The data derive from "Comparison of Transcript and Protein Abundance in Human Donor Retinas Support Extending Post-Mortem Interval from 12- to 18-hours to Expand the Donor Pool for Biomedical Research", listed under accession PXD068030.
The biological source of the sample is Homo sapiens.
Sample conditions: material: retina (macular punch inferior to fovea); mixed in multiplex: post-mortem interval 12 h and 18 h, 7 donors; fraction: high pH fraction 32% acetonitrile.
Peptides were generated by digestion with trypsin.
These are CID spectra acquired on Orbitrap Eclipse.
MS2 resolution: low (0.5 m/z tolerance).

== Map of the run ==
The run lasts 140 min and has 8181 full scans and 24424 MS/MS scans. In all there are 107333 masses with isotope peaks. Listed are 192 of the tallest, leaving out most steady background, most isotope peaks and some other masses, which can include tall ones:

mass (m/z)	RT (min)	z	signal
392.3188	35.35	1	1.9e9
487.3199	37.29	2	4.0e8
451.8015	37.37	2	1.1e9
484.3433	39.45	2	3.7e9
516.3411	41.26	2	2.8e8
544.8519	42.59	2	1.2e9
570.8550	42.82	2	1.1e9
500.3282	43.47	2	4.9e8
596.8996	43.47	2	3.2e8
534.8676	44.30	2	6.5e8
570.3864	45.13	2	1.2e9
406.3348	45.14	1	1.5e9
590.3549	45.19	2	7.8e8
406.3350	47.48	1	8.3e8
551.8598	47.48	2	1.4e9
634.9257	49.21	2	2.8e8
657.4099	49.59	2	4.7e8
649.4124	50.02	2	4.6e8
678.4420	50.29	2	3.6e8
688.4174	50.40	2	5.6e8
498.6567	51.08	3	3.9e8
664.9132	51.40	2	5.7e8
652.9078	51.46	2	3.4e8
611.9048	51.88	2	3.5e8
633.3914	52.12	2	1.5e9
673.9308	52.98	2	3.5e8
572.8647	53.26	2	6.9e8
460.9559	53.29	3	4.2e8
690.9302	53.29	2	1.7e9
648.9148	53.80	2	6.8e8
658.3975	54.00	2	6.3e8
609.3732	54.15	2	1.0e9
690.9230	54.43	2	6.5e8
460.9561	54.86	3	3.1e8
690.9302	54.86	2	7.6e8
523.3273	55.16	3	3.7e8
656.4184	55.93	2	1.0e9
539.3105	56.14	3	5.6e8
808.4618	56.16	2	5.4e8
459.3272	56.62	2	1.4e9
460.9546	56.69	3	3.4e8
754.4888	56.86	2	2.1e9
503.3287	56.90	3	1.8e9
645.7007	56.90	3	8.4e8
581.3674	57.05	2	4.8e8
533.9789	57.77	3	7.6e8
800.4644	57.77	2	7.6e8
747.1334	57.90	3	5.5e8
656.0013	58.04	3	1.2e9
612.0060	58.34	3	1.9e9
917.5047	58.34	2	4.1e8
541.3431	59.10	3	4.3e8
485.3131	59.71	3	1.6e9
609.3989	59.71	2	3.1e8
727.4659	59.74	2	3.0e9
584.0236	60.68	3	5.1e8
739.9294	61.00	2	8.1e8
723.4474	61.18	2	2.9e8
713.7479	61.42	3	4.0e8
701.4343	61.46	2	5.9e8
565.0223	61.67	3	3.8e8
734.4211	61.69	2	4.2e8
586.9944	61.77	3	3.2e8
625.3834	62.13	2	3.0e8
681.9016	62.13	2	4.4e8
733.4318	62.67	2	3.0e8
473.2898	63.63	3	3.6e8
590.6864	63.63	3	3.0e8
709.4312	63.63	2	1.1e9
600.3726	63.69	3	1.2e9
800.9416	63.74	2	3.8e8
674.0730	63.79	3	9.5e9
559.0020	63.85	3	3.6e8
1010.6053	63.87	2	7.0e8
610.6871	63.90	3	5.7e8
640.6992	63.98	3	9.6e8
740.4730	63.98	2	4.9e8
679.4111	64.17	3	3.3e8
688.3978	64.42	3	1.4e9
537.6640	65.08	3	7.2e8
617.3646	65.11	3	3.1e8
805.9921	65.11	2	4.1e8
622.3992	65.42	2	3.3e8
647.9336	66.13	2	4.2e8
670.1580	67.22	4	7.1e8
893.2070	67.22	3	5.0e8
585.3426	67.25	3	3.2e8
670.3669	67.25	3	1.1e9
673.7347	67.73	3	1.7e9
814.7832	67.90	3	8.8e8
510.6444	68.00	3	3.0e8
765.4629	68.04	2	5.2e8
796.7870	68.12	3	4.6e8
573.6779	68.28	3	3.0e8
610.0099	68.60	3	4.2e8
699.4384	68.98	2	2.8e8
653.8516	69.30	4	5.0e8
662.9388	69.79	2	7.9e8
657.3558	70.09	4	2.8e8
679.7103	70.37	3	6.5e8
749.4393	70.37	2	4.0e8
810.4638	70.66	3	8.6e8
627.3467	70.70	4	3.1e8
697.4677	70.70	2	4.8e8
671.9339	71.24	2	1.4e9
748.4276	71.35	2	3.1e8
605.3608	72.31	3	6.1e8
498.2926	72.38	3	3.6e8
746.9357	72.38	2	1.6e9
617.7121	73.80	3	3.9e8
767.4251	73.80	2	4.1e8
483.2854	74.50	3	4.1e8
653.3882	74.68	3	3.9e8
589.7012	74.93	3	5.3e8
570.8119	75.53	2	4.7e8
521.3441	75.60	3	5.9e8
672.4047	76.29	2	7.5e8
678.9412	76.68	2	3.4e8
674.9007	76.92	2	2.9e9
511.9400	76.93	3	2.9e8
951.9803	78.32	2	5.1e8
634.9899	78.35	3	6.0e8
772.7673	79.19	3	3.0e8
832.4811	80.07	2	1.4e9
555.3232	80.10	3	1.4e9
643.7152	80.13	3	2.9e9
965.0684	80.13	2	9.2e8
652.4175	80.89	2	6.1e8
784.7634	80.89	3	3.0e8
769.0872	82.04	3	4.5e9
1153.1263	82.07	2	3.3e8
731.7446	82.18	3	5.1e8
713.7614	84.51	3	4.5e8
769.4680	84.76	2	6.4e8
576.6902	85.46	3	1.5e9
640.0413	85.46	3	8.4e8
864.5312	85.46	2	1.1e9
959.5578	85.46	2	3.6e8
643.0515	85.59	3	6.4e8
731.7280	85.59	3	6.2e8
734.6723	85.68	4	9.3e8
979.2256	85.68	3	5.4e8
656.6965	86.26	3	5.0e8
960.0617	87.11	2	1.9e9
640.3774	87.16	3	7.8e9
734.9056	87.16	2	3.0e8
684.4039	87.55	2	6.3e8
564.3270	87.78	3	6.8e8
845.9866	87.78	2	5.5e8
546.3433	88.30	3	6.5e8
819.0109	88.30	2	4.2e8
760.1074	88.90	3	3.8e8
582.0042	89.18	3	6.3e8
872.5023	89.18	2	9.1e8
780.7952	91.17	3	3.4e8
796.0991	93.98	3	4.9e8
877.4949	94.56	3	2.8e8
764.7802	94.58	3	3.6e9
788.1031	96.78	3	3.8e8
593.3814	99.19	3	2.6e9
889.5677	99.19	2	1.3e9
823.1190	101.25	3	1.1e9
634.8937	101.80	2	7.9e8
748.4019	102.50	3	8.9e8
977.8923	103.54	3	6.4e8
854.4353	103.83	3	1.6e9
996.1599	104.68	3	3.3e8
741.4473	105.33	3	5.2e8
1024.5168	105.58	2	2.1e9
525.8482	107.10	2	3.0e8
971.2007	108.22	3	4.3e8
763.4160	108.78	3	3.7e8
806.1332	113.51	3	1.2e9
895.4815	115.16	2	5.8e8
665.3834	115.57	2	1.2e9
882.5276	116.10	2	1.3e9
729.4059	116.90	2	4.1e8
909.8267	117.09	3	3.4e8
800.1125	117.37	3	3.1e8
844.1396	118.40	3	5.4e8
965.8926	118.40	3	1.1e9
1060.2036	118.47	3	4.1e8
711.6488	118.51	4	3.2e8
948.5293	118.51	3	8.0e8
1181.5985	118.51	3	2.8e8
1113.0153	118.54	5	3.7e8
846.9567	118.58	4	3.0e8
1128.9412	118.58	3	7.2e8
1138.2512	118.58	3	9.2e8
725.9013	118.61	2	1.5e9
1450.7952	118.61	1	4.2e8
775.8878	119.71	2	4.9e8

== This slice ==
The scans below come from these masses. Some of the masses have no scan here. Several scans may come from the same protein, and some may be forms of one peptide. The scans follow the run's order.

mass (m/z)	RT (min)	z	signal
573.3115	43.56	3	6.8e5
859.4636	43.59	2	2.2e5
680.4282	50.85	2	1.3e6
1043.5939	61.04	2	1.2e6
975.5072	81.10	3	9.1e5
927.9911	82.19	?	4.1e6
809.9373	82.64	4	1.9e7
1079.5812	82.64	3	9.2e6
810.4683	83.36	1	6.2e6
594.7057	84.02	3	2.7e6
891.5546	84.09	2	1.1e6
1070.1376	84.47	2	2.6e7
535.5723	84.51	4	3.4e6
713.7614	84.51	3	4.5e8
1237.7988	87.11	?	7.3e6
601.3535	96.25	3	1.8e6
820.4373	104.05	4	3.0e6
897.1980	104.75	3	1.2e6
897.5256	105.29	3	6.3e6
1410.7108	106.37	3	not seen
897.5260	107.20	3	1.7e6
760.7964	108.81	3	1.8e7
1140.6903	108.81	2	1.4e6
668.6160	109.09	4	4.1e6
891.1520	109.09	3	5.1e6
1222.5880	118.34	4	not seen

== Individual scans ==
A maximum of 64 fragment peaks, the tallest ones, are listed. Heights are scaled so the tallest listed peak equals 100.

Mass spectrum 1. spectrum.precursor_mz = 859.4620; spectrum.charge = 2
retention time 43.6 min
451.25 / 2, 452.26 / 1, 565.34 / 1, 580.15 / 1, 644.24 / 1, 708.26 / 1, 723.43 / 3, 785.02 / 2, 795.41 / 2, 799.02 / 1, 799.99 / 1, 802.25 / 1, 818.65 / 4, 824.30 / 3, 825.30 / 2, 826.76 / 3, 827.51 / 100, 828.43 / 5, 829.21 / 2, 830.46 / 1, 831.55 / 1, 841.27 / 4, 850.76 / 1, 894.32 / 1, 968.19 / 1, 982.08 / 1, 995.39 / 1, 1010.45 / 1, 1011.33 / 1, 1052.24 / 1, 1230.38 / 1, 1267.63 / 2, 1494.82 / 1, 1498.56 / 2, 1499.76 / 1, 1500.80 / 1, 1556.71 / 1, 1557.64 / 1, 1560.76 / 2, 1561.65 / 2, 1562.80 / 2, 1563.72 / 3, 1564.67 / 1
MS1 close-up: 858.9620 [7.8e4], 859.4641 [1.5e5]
Best candidate: [TMTpro]-M[Oxidation]QQWTGTNK[TMTpro], fairly confident, 90%
Protein: Microtubule-associated protein 1B (MAP1B, P46821)
Ions assigned: 723.43 (y4), 824.30 (y5), 825.30 (y5 13C), 1267.63 (b8)

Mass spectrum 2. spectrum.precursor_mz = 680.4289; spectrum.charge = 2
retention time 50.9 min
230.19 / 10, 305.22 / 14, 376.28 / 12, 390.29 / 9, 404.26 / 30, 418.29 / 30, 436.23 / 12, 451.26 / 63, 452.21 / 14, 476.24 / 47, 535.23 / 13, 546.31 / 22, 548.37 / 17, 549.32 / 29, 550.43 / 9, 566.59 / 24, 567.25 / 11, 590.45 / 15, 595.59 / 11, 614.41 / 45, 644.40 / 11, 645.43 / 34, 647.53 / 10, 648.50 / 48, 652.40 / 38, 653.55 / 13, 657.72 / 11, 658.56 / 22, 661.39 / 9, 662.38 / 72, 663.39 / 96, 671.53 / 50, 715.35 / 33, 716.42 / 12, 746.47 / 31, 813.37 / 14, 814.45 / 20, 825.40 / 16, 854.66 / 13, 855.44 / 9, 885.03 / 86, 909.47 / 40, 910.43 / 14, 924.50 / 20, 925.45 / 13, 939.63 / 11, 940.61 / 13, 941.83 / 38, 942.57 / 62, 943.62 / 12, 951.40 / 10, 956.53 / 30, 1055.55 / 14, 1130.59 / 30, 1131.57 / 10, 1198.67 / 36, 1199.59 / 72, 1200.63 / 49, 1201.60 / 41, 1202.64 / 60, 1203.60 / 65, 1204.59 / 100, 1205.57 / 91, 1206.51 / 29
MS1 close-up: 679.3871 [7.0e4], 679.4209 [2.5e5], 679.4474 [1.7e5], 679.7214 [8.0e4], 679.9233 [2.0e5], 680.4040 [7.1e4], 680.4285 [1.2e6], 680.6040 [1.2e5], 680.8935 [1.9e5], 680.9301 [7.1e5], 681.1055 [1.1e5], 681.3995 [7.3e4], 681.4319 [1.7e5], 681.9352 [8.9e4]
Best candidate: [TMTpro]-LEPAPPK[TMTpro], confident, 98%
Protein: Receptor-type tyrosine-protein phosphatase O (PTPRO, Q16827)
Ions assigned: 390.29 (a1), 418.29 (b1), 451.26 (y1), 452.21 (y1 13C), 548.37 (y2), 644.40 (b3), 645.43 (y3), 671.53 (precursor-18^2), 715.35 (b4), 716.42 (y4), 813.37 (y5), 909.47 (b6), 910.43 (b6 13C), 924.50 (y6-18), 925.45 (y6-18 13C), 942.57 (y6), 943.62 (y6 13C)

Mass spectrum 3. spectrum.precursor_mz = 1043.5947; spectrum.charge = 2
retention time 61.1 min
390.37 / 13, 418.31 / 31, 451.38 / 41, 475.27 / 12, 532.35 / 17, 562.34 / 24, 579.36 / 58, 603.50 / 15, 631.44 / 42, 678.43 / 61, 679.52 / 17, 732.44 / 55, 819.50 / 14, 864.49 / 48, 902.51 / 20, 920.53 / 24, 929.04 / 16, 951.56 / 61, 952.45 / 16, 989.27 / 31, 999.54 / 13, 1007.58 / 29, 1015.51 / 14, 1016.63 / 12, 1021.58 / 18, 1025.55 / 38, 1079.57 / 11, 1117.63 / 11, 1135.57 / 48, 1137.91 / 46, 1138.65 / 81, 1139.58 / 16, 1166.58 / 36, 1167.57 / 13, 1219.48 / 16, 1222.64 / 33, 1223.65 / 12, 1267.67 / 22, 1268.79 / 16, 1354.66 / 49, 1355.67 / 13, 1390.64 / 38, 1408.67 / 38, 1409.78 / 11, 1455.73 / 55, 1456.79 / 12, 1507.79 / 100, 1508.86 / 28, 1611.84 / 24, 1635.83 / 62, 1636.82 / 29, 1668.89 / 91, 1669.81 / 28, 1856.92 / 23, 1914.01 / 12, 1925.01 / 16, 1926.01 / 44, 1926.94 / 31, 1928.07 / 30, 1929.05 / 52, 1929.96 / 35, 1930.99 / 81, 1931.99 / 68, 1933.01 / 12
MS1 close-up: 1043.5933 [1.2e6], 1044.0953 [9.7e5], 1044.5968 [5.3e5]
Best candidate: [TMTpro]-IGGVTSTSQSWVQK[TMTpro], confident, 99%
Protein: Band 4.1-like protein 3 (EPB41L3, Q9Y2J2)
Ions assigned: 390.37 (a1), 418.31 (b1), 451.38 (y1), 475.27 (b2), 532.35 (b3), 562.34 (y2-17), 579.36 (y2), 631.44 (b4), 678.43 (y3), 679.52 (y3 13C), 732.44 (b5), 819.50 (b6), 864.49 (y4), 902.51 (b7-18), 920.53 (b7), 951.56 (y5), 952.45 (y5 13C), 1007.58 (b8), 1079.57 (y6), 1117.63 (b9-18), 1135.57 (b9), 1166.58 (y7), 1167.57 (y7 13C), 1222.64 (b10), 1223.65 (b10 13C), 1267.67 (y8), 1268.79 (y8 13C), 1354.66 (y9), 1355.67 (y9 13C), 1408.67 (b11), 1409.78 (b11 13C), 1455.73 (y10), 1456.79 (y10 13C), 1507.79 (b12), 1508.86 (b12 13C), 1611.84 (y12), 1635.83 (b13), 1636.82 (b13 13C), 1668.89 (y13), 1669.81 (y13 13C)

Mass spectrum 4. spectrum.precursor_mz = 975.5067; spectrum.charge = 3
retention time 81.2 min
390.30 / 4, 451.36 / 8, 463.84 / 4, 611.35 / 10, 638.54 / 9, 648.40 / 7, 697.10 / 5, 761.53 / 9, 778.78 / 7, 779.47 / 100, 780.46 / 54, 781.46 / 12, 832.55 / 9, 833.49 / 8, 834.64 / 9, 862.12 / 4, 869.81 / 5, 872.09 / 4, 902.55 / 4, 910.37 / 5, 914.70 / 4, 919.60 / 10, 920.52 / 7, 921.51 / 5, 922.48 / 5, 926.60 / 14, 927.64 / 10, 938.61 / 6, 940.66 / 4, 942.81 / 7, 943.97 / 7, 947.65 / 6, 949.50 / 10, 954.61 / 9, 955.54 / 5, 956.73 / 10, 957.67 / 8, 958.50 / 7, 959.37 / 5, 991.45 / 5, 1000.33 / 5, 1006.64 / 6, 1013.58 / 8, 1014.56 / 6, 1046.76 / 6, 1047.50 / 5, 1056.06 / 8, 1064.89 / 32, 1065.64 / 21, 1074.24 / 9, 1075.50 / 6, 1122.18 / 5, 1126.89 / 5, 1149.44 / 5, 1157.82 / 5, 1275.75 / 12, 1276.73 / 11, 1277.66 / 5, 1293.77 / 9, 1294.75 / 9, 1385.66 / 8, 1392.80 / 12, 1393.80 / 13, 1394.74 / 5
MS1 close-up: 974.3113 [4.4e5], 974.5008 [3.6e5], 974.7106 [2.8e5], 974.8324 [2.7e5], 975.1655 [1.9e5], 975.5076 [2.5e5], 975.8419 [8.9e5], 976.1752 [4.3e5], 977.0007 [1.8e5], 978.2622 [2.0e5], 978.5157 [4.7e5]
Best candidate: [TMTpro]-IMVLASSSTVVM[Oxidation]QDESFPAC[Carbamidomethyl]K[TMTpro], confident, 99%
Protein: Microtubule-associated protein 1B (MAP1B, P46821)
Ions assigned: 451.36 (y1), 463.84 (y5^2), 611.35 (y2), 638.54 (b10-18^2), 648.40 (b3), 697.10 (b11^2), 761.53 (b4), 779.47 (y4), 780.46 (y4 13C), 832.55 (b5), 834.64 (b13^2), 919.60 (b6), 920.52 (b6 13C), 926.60 (y5), 927.64 (y5 13C), 947.65 (b15-18^2), 956.73 (b15^2), 1006.64 (b7), 1013.58 (y6), 1014.56 (y6 13C), 1064.89 (b17-18^2), 1065.64 (a8), 1122.18 (b18^2), 1157.82 (b19^2), 1275.75 (b10-18), 1276.73 (b10-18 13C), 1293.77 (b10), 1385.66 (y9), 1392.80 (b11)

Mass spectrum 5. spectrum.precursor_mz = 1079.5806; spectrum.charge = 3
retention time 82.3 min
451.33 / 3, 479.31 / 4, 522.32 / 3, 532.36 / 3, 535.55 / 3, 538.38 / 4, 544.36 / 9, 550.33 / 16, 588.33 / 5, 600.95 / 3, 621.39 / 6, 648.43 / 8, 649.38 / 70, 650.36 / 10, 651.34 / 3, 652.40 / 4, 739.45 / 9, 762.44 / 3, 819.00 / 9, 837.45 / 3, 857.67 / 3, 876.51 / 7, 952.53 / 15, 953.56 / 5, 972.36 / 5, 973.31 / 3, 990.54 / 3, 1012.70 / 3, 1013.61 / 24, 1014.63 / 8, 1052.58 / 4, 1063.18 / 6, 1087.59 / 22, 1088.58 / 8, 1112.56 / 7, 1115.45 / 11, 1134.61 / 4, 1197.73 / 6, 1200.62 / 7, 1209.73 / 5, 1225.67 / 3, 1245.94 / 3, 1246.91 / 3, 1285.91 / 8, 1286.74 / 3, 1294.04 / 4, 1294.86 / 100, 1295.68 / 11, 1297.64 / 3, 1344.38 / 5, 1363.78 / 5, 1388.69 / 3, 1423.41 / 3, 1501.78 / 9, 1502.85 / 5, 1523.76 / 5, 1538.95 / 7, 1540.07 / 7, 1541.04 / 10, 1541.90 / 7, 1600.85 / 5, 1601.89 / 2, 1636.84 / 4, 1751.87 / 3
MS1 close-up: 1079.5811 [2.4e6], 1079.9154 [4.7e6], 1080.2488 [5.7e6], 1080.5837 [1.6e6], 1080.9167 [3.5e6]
Best candidate: [TMTpro]-SSAVPPGLPVYLDLC[Carbamidomethyl]YIPNHSNSK[TMTpro], confident, 99%
Protein: Microtubule-associated protein 1B (MAP1B, P46821)
Ions assigned: 479.31 (b2), 522.32 (a3), 532.36 (b3-18), 538.38 (y2), 544.36 (y7^2), 550.33 (b3), 600.95 (y8^2), 621.39 (a4), 649.38 (b4), 650.36 (b4 13C), 652.40 (y3), 739.45 (y4), 762.44 (y10^2), 819.00 (y11^2), 990.54 (y6), 1013.61 (b8), 1087.59 (y7), 1088.58 (y7 13C), 1112.56 (y16^2), 1115.45 (b18-18^2), 1197.73 (y18^2), 1200.62 (y8), 1209.73 (b10), 1285.91 (y20-18^2), 1294.86 (y20^2), 1344.38 (y21^2), 1363.78 (y9), 1423.41 (y23^2), 1523.76 (y10), 1600.85 (b13), 1601.89 (b13 13C), 1636.84 (y11), 1751.87 (y12)

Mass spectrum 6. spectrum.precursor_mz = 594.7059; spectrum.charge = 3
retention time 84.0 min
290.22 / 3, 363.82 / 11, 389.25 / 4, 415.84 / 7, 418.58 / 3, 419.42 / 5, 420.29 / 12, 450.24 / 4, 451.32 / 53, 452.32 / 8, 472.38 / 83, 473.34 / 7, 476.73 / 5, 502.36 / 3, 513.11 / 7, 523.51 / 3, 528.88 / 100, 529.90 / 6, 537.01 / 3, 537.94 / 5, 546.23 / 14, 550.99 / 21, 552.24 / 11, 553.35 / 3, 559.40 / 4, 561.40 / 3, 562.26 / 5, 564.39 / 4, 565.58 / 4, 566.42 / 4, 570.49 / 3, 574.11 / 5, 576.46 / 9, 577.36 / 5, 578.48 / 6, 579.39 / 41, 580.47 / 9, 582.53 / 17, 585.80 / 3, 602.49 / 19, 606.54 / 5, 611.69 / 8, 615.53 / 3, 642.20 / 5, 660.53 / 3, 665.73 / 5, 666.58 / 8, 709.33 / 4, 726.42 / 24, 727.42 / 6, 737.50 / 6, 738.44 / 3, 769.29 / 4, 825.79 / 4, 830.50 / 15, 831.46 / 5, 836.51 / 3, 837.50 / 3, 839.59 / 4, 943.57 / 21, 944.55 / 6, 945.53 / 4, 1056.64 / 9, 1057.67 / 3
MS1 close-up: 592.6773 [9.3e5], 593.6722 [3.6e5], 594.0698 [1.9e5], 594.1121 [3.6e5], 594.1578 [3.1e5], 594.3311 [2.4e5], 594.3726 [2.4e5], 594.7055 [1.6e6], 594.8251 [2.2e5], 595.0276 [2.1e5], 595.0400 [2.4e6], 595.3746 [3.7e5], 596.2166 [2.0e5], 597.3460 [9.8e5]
Best candidate: [TMTpro]-TIDPVILFQK[TMTpro], confident, 99%
Protein: Microtubule-associated protein 1B (MAP1B, P46821)
Ions assigned: 363.82 (y3^2), 415.84 (b5^2), 420.29 (y4^2), 451.32 (y1), 452.32 (y1 13C), 472.38 (b6^2), 528.88 (b7^2), 561.40 (y2-18), 579.39 (y2), 580.47 (y2 13C), 602.49 (b8^2), 726.42 (y3), 727.42 (y3 13C), 830.50 (b5), 831.46 (b5 13C), 839.59 (y4), 943.57 (b6), 944.55 (b6 13C), 1056.64 (b7), 1057.67 (b7 13C)

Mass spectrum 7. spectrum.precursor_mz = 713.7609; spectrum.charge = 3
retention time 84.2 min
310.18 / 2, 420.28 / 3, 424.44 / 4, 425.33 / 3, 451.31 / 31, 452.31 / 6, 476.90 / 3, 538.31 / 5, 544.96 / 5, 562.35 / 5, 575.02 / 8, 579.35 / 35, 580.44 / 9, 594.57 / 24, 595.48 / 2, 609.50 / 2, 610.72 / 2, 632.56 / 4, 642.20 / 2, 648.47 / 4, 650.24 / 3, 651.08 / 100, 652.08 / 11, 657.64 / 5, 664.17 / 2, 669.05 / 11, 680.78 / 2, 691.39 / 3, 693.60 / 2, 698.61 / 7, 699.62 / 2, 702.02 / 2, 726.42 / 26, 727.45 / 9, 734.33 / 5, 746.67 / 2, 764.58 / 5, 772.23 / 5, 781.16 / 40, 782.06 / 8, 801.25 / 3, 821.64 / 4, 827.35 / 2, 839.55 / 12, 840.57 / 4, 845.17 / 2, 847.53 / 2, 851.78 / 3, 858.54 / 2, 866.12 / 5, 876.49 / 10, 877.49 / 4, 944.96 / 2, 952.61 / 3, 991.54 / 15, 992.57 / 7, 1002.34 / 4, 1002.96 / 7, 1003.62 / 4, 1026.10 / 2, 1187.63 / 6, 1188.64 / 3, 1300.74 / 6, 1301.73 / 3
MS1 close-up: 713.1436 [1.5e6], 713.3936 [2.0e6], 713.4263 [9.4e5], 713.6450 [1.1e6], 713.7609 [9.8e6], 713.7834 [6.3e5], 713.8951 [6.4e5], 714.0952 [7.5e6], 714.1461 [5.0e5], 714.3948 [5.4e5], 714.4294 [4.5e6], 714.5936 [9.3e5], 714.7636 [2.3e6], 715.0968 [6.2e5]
Relative to scan 6, the neutral mass is about 357.16 Da heavier. Recurring here: scan 6's y1, y2, y3, y4 and y4^2. Shifted by that mass, divided by the ion's charge: that scan's b5 to 1187.63 (b9 here), b5^2 to 594.57 (b9^2 here), b6 to 1300.74 (b10 here), b6^2 to 651.08 (b10^2 here), b8^2 to 781.16 (b12^2 here).
Best candidate: [TMTpro]-SVGNTIDPVILFQK[TMTpro], confident, 99%
Protein: Microtubule-associated protein 1B (MAP1B, P46821)
Ions assigned: 420.28 (y4^2), 451.31 (y1), 452.31 (y1 13C), 544.96 (b8^2), 562.35 (y2-17), 575.02 (y7^2), 579.35 (y2), 580.44 (y2 13C), 594.57 (b9^2), 632.56 (y8^2), 651.08 (b10^2), 726.42 (y3), 727.45 (y3 13C), 781.16 (b12^2), 839.55 (y4), 840.57 (y4 13C), 858.54 (b6-18), 876.49 (b6), 877.49 (b6 13C), 952.61 (y5), 991.54 (b7), 992.57 (b7 13C), 1187.63 (b9), 1188.64 (b9 13C), 1300.74 (b10), 1301.73 (b10 13C)

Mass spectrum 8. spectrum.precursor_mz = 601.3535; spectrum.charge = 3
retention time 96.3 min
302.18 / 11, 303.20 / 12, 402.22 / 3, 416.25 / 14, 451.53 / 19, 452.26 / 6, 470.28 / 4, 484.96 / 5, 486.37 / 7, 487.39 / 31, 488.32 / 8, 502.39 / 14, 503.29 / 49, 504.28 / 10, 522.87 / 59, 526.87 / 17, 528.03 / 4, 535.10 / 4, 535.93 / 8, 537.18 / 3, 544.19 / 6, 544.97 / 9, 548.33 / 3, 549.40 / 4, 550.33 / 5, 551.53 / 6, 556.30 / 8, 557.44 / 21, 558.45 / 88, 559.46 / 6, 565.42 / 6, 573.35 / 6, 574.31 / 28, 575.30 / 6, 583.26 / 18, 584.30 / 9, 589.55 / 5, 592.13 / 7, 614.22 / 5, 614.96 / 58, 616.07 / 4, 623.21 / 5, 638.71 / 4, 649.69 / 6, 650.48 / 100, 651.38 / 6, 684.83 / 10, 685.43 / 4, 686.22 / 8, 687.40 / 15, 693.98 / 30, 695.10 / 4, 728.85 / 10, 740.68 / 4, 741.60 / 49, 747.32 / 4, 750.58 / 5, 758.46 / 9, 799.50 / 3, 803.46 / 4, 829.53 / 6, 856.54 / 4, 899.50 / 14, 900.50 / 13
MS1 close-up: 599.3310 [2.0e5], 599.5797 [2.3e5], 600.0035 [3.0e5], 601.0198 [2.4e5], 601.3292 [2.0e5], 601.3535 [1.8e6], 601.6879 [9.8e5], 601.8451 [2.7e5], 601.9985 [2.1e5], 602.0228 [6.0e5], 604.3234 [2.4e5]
Best candidate: [TMTpro]-QLGAEVAAALASLQR, confident, 99%
Protein: E3 ubiquitin-protein ligase TRIM68 (TRIM68, Q6AZZ1)
Ions assigned: 303.20 (y2), 416.25 (y3), 487.39 (b7^2), 503.29 (y4), 504.28 (y4 13C), 522.87 (b8^2), 558.45 (b9^2), 574.31 (y5), 614.96 (b10^2), 650.48 (b11^2), 687.40 (y6), 693.98 (b12^2), 741.60 (b13-18^2), 758.46 (y7), 803.46 (b5), 829.53 (y8)

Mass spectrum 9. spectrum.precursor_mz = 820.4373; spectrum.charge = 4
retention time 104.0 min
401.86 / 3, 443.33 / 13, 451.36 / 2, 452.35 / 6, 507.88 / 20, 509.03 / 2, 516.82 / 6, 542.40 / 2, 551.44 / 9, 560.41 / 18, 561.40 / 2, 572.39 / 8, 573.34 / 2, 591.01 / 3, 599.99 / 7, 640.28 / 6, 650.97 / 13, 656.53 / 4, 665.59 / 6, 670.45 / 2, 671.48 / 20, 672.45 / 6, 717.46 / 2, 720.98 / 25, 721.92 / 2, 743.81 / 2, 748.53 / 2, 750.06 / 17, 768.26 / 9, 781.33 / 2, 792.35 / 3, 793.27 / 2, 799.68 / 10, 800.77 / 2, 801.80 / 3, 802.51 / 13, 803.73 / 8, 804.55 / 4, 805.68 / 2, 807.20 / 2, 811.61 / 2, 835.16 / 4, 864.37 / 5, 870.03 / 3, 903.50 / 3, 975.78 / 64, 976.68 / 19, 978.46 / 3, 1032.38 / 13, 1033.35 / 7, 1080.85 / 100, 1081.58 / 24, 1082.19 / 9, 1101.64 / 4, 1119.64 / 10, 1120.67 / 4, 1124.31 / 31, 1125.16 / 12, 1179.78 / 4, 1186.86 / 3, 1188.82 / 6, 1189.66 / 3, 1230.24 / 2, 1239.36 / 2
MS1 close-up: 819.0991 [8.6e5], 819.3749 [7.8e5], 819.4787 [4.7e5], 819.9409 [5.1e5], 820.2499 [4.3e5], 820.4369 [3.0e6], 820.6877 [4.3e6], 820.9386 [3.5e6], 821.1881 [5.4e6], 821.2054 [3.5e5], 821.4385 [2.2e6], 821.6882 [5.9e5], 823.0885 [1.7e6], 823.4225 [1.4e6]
Best candidate: [TMTpro]-GPLVMTESPLPALPAAAATFLMEQHEPR, fairly confident, 90%
Protein: BBSome complex member BBS1 (BBS1, Q8NFJ9)
Ions assigned: 560.41 (b8^2), 572.39 (b3), 573.34 (b3 13C), 650.97 (y18^3), 671.48 (b4), 672.45 (b4 13C), 720.98 (y20^3), 750.06 (y21^3), 802.51 (b5), 835.16 (y15^2), 903.50 (b6), 975.78 (y18^2), 1032.38 (y19^2), 1080.85 (y20^2), 1101.64 (b8-18), 1119.64 (b8), 1124.31 (y21^2), 1239.36 (y23^2)

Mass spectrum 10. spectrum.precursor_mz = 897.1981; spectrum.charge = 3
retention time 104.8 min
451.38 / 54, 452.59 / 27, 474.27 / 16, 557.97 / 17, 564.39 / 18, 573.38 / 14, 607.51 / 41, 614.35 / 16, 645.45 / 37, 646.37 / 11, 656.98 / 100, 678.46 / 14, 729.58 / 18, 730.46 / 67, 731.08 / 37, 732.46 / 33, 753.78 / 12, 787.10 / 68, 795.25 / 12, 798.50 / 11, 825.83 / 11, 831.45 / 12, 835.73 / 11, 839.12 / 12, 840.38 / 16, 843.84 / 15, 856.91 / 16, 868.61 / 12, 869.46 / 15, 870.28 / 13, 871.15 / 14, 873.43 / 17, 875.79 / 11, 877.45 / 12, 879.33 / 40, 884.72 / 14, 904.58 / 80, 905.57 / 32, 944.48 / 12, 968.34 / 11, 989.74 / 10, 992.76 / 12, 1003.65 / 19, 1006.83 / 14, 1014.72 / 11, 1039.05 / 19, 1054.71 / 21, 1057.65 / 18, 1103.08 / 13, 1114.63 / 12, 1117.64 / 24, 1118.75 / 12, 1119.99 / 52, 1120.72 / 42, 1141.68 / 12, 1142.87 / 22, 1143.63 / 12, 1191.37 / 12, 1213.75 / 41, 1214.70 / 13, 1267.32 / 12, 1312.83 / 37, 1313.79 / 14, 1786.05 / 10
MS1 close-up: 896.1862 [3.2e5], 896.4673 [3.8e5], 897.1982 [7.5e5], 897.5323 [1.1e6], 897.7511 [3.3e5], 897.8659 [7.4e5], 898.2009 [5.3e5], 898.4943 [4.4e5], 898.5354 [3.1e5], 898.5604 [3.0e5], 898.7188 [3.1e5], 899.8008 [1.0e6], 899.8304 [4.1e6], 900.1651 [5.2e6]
Best candidate: [TMTpro]-NLISPDLGVVFLNVPENLK[TMTpro], confident, 99%
Protein: Microtubule-associated protein 1B (MAP1B, P46821)
Ions assigned: 451.38 (y1), 557.97 (b8^2), 564.39 (y2), 607.51 (b9^2), 645.45 (b3), 646.37 (b3 13C), 656.98 (b10^2), 678.46 (y3), 730.46 (b11^2), 732.46 (b4), 787.10 (b12^2), 873.43 (y13^2), 884.72 (b14-18^2), 904.58 (y5), 905.57 (y5 13C), 944.48 (b6), 1003.65 (y6), 1006.83 (b16^2), 1054.71 (b17-18^2), 1057.65 (b7), 1114.63 (b8), 1117.64 (y7), 1118.75 (y7 13C), 1119.99 (b18^2), 1213.75 (b9), 1214.70 (b9 13C), 1312.83 (b10), 1313.79 (b10 13C), 1786.05 (b14)

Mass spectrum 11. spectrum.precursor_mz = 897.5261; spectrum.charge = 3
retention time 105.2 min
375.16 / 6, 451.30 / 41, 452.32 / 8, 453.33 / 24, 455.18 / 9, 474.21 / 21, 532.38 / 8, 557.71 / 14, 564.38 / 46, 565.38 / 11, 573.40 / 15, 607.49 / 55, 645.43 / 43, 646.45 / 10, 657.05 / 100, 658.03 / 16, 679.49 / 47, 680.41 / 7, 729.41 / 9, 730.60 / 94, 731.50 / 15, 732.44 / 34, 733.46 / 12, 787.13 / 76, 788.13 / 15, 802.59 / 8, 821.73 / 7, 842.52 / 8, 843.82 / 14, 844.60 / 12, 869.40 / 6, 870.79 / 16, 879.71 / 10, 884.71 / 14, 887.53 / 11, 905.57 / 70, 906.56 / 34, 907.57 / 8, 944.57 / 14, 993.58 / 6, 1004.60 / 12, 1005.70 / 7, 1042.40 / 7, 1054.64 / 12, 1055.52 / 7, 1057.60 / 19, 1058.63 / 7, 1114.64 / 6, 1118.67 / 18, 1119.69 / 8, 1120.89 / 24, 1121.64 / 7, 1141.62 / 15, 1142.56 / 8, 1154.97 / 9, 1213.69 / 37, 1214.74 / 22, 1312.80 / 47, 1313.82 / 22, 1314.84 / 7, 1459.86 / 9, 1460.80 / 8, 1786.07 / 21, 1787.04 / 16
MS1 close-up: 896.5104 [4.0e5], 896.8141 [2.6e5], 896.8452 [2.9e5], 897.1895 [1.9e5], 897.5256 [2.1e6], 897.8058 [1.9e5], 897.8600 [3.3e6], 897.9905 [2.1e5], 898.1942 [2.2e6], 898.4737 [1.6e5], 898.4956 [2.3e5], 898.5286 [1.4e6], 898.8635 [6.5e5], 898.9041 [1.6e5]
Compared with scan 10, the neutral mass is about 0.98 Da heavier. The peaks in common include scan 10's b9^2, b10, b10^2, b11^2, b12^2, b14, y1 and y2.
Best candidate: [TMTpro]-NLISPDLGVVFLNVPEN[Deamidated]LK[TMTpro], confident, 98%
Protein: Microtubule-associated protein 1B (MAP1B, P46821)
Ions assigned: 451.30 (y1), 452.32 (y1 13C), 453.33 (y5^2), 532.38 (b2), 564.38 (y2), 565.38 (y2 13C), 607.49 (b9^2), 645.43 (b3), 646.45 (b3 13C), 657.05 (b10^2), 679.49 (y3), 680.41 (y3 13C), 730.60 (b11^2), 732.44 (b4), 733.46 (b4 13C), 787.13 (b12^2), 843.82 (b13^2), 884.71 (b14-18^2), 887.53 (y5-18), 905.57 (y5), 906.56 (y5 13C), 944.57 (b6), 1004.60 (y6), 1005.70 (y6 13C), 1057.60 (b7), 1058.63 (b7 13C), 1114.64 (b8), 1118.67 (y7), 1119.69 (y7 13C), 1120.89 (b18^2), 1213.69 (b9), 1312.80 (b10), 1313.82 (b10 13C), 1459.86 (b11), 1460.80 (b11 13C), 1786.07 (b14), 1787.04 (b14 13C)

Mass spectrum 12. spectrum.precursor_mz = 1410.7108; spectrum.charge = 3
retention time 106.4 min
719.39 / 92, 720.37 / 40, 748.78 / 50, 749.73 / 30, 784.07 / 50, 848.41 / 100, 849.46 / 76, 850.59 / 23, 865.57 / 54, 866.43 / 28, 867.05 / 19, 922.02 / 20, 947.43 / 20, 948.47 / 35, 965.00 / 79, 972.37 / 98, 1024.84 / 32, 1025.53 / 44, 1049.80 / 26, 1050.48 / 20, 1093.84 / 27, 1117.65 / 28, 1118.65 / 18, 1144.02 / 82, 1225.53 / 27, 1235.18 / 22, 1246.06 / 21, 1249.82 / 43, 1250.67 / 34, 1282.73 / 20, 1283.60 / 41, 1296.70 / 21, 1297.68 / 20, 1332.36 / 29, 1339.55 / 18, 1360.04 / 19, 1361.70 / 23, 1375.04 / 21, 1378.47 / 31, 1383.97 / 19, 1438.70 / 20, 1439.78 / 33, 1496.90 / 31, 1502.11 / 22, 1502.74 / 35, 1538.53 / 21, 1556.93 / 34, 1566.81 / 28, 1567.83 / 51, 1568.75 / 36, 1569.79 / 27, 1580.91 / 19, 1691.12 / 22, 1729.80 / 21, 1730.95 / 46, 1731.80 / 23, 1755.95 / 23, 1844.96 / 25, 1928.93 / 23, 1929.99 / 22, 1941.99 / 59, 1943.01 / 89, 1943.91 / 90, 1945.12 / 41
Best candidate: [TMTpro]-ALC[Carbamidomethyl]GFTEAAAQAAYLVGVSDPNSQAGQ[Deamidated]QGLVEPTQFAR at M+2, doubtful, 35%; [TMTpro]-ALC[Carbamidomethyl]GFTEAAAQAAYLVGVSDPN[Deamidated]SQAGQQGLVEPTQFAR at M+2, doubtful, 20%; [TMTpro]-ALC[Carbamidomethyl]GFTEAAAQAAYLVGVSDPNSQAGQQ[Deamidated]GLVEPTQFAR at M+2, doubtful, 15%; [TMTpro]-ALC[Carbamidomethyl]GFTEAAAQAAYLVGVSDPNSQAGQQGLVEPTQ[Deamidated]FAR at M+2, doubtful, 10%
Protein: Talin-1 (TLN1, Q9Y490), if the peptide is right
Ions assigned for the first candidate: 719.39 (y6), 720.37 (y6 13C), 848.41 (y7), 922.02 (b15^2), 947.43 (y8), 965.00 (y18^2), 1117.65 (y10), 1118.65 (y10 13C), 1144.02 (y22^2), 1225.53 (b9), 1296.70 (b10), 1297.68 (b10 13C), 1502.11 (y29^2), 1502.74 (y14), 1566.81 (b13), 1691.12 (b31^2), 1729.80 (b14), 1928.93 (y18), 1929.99 (y18 13C), 1941.99 (b16)

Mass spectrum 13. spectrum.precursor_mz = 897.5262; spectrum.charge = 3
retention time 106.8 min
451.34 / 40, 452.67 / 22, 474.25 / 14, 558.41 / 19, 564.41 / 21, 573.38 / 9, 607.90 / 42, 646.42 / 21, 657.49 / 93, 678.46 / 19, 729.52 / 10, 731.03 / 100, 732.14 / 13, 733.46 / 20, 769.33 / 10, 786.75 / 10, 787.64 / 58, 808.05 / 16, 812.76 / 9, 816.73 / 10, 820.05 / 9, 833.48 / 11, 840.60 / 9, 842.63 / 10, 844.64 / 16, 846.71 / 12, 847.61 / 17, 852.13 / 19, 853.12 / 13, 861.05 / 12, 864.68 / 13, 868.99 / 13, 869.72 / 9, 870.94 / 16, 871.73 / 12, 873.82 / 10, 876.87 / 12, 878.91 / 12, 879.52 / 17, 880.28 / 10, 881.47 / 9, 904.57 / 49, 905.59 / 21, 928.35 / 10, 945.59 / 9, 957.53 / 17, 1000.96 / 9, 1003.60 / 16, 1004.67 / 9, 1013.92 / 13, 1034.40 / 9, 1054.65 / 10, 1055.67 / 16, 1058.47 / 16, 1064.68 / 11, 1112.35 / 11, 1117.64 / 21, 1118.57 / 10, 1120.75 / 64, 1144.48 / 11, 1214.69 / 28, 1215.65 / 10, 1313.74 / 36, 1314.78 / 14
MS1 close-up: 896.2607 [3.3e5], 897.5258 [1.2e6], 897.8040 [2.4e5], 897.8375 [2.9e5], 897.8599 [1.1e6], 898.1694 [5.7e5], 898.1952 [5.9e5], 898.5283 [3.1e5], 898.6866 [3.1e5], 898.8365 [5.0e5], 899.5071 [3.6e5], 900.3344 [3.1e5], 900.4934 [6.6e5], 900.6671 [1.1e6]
The same precursor as scan 11, but 2 min later. A modification may sit on another residue here, which would move the fragments between the two sites. Recurring here: that scan's b9^2, b10^2, b11^2, b18^2, y1 and y2.
Best candidate: [TMTpro]-N[Deamidated]LISPDLGVVFLNVPENLK[TMTpro], fairly confident, 95%
Protein: Microtubule-associated protein 1B (MAP1B, P46821)
Ions assigned: 451.34 (y1), 564.41 (y2), 607.90 (b9^2), 646.42 (b3), 657.49 (b10^2), 678.46 (y3), 731.03 (b11^2), 733.46 (b4), 787.64 (b12^2), 844.64 (b13^2), 873.82 (y13^2), 904.57 (y5), 905.59 (y5 13C), 945.59 (b6), 1003.60 (y6), 1004.67 (y6 13C), 1117.64 (y7), 1118.57 (y7 13C), 1120.75 (b18^2), 1214.69 (b9), 1215.65 (b9 13C), 1313.74 (b10), 1314.78 (b10 13C)

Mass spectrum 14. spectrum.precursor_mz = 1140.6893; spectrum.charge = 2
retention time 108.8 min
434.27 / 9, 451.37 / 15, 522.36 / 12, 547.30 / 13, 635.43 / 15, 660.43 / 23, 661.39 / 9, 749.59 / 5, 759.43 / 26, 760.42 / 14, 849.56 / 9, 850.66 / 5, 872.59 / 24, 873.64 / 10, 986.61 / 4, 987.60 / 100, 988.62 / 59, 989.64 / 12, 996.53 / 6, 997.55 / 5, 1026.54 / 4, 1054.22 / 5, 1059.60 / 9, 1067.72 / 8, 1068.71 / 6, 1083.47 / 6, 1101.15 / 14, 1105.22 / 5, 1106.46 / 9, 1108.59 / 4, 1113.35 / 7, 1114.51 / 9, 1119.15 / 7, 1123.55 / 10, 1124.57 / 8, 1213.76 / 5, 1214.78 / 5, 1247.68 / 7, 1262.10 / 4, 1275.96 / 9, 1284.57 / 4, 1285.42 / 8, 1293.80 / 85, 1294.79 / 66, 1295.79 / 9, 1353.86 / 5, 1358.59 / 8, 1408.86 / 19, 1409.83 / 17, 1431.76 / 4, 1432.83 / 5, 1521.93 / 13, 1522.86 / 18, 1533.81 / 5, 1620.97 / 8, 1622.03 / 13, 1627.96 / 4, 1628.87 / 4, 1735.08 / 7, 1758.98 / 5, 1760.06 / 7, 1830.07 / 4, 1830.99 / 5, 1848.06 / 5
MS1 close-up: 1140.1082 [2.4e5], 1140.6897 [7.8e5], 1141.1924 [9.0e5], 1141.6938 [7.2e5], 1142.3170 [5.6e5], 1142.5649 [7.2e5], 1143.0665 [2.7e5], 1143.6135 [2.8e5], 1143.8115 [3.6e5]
Best candidate: [TMTpro]-ELLVLDPEAFTILAK[TMTpro], confident, 99%
Protein: BBSome complex member BBS1 (BBS1, Q8NFJ9)
Ions assigned: 434.27 (b1), 451.37 (y1), 522.36 (y2), 547.30 (b2), 635.43 (y3), 660.43 (b3), 661.39 (b3 13C), 759.43 (b4), 760.42 (b4 13C), 849.56 (y5), 850.66 (y5 13C), 872.59 (b5), 873.64 (b5 13C), 987.60 (b6), 988.62 (b6 13C), 996.53 (y6), 1067.72 (y7), 1068.71 (y7 13C), 1213.76 (b8), 1293.80 (y9), 1294.79 (y9 13C), 1408.86 (y10), 1409.83 (y10 13C), 1431.76 (b10), 1432.83 (b10 13C), 1521.93 (y11), 1620.97 (y12), 1627.96 (b12-18), 1628.87 (b12-18 13C), 1758.98 (b13)

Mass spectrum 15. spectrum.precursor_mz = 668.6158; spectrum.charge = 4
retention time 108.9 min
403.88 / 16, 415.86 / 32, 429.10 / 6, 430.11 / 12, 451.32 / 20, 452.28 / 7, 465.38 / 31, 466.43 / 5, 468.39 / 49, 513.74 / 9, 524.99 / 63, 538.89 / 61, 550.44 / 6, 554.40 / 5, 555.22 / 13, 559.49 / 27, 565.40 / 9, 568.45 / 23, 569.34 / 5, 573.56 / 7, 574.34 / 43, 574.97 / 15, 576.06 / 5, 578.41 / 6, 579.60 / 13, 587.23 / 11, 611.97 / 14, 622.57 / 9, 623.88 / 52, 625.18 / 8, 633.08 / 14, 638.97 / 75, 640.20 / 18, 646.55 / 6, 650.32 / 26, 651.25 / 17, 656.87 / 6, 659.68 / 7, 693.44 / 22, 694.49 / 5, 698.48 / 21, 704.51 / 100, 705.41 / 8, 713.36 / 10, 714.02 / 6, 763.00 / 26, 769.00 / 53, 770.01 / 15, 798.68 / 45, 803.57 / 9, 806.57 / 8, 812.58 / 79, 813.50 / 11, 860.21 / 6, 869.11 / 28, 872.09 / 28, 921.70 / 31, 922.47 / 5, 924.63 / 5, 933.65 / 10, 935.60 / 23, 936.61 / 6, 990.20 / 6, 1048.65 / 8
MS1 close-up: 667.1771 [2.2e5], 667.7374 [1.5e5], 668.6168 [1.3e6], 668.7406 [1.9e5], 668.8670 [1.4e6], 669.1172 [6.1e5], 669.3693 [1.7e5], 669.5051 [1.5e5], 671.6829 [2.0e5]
Best candidate: [TMTpro]-FLQLELSEMEAFVNQHK[TMTpro], confident, 99%
Protein: BBSome complex member BBS1 (BBS1, Q8NFJ9)
Ions assigned: 415.86 (y4^2), 451.32 (y1), 465.38 (y5^2), 538.89 (y6^2), 565.40 (b2), 623.88 (b8-18^2), 633.08 (b8^2), 638.97 (y8^2), 693.44 (b3), 694.49 (b3 13C), 698.48 (b9^2 or y3-18), 704.51 (y9^2), 763.00 (b10^2), 769.00 (y10^2), 798.68 (b11^2), 803.57 (y11-18^2), 806.57 (b4), 812.58 (y11^2), 869.11 (y12^2), 872.09 (b12^2), 921.70 (b13^2), 933.65 (y13^2), 935.60 (b5), 936.61 (b5 13C), 990.20 (y14^2), 1048.65 (b6)

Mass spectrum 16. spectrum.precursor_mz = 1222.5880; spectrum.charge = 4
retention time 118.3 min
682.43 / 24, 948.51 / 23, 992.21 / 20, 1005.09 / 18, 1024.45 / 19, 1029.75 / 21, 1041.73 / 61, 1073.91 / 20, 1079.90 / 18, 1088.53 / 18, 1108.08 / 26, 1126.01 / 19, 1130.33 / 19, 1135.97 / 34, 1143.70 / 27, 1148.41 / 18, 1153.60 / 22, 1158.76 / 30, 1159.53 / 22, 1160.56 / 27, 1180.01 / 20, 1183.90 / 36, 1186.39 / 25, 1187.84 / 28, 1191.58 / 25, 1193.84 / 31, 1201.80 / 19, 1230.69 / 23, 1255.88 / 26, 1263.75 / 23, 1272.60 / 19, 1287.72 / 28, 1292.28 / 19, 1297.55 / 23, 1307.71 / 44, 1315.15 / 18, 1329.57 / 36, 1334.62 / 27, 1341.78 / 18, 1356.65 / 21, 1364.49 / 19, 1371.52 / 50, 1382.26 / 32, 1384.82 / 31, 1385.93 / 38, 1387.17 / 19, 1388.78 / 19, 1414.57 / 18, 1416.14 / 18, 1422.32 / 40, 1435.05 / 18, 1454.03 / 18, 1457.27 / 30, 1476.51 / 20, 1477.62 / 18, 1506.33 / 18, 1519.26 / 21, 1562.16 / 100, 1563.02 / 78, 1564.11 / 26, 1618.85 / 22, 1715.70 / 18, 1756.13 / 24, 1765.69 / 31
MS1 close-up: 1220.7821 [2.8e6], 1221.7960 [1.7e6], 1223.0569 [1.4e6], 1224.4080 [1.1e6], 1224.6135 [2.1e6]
Best candidate: [TMTpro]-VYDAC[Carbamidomethyl]MDAFDC[Carbamidomethyl]LPLAALMNQQFLC[Carbamidomethyl]VHGGLSPEINTLDDIR, fairly confident, 90%
Protein: Protein phosphatase 3 catalytic subunit alpha (PPP3CA, Q08209)
Ions assigned: 682.43 (b3), 1005.09 (y18^2), 1041.73 (y28^3), 1088.53 (y9), 1230.69 (b8), 1263.75 (y22^2), 1272.60 (y11), 1329.57 (y23^2), 1385.93 (y24^2 or y12), 1562.16 (y28^2), 1756.13 (y31^2), 1765.69 (b12)

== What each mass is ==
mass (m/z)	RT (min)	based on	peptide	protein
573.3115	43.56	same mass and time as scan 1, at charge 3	[TMTpro]-M[Oxidation]QQWTGTNK[TMTpro]	MAP1B
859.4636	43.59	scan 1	[TMTpro]-M[Oxidation]QQWTGTNK[TMTpro]	MAP1B
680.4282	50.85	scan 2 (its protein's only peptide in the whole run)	[TMTpro]-LEPAPPK[TMTpro]	PTPRO (rests on one peptide)
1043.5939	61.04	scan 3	[TMTpro]-IGGVTSTSQSWVQK[TMTpro]	EPB41L3
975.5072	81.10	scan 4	[TMTpro]-IMVLASSSTVVM[Oxidation]QDESFPAC[Carbamidomethyl]K[TMTpro]	MAP1B
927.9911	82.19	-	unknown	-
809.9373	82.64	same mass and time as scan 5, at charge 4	[TMTpro]-SSAVPPGLPVYLDLC[Carbamidomethyl]YIPNHSNSK[TMTpro]	MAP1B
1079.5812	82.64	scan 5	[TMTpro]-SSAVPPGLPVYLDLC[Carbamidomethyl]YIPNHSNSK[TMTpro]	MAP1B
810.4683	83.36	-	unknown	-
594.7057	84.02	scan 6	[TMTpro]-TIDPVILFQK[TMTpro]	MAP1B
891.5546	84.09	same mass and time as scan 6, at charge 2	[TMTpro]-TIDPVILFQK[TMTpro]	MAP1B
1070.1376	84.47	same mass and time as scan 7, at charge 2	[TMTpro]-SVGNTIDPVILFQK[TMTpro]	MAP1B
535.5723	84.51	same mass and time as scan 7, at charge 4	[TMTpro]-SVGNTIDPVILFQK[TMTpro]	MAP1B
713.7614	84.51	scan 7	[TMTpro]-SVGNTIDPVILFQK[TMTpro]	MAP1B
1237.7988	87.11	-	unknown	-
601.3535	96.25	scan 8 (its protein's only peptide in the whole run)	[TMTpro]-QLGAEVAAALASLQR	TRIM68 (rests on one peptide)
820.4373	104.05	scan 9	[TMTpro]-GPLVMTESPLPALPAAAATFLMEQHEPR	BBS1
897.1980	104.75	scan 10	[TMTpro]-NLISPDLGVVFLNVPENLK[TMTpro]	MAP1B
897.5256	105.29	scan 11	[TMTpro]-NLISPDLGVVFLNVPEN[Deamidated]LK[TMTpro]	MAP1B
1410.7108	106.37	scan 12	[TMTpro]-ALC[Carbamidomethyl]GFTEAAAQAAYLVGVSDPNSQAGQ[Deamidated]QGLVEPTQFAR at M+2 (only a guess)	TLN1, if the peptide is right
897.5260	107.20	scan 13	[TMTpro]-N[Deamidated]LISPDLGVVFLNVPENLK[TMTpro]	MAP1B
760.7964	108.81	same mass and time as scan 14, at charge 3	[TMTpro]-ELLVLDPEAFTILAK[TMTpro]	BBS1
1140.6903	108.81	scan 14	[TMTpro]-ELLVLDPEAFTILAK[TMTpro]	BBS1
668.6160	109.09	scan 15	[TMTpro]-FLQLELSEMEAFVNQHK[TMTpro]	BBS1
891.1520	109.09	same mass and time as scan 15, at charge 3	[TMTpro]-FLQLELSEMEAFVNQHK[TMTpro]	BBS1
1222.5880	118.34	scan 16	[TMTpro]-VYDAC[Carbamidomethyl]MDAFDC[Carbamidomethyl]LPLAALMNQQFLC[Carbamidomethyl]VHGGLSPEINTLDDIR	PPP3CA

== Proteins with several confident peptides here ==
- Scans 1, 4, 5, 6, 7, 10, 11 and 13: 6 peptides of Microtubule-associated protein 1B (MAP1B, P46821). These scans cover residues 348-366, 401-414, 438-446, 2347-2370 and 2445-2465 of its 2468 residues.
- Scans 9, 14 and 15: 3 peptides of BBSome complex member BBS1 (BBS1, Q8NFJ9). These scans cover residues 73-100, 174-190 and 227-241 of its 593 residues.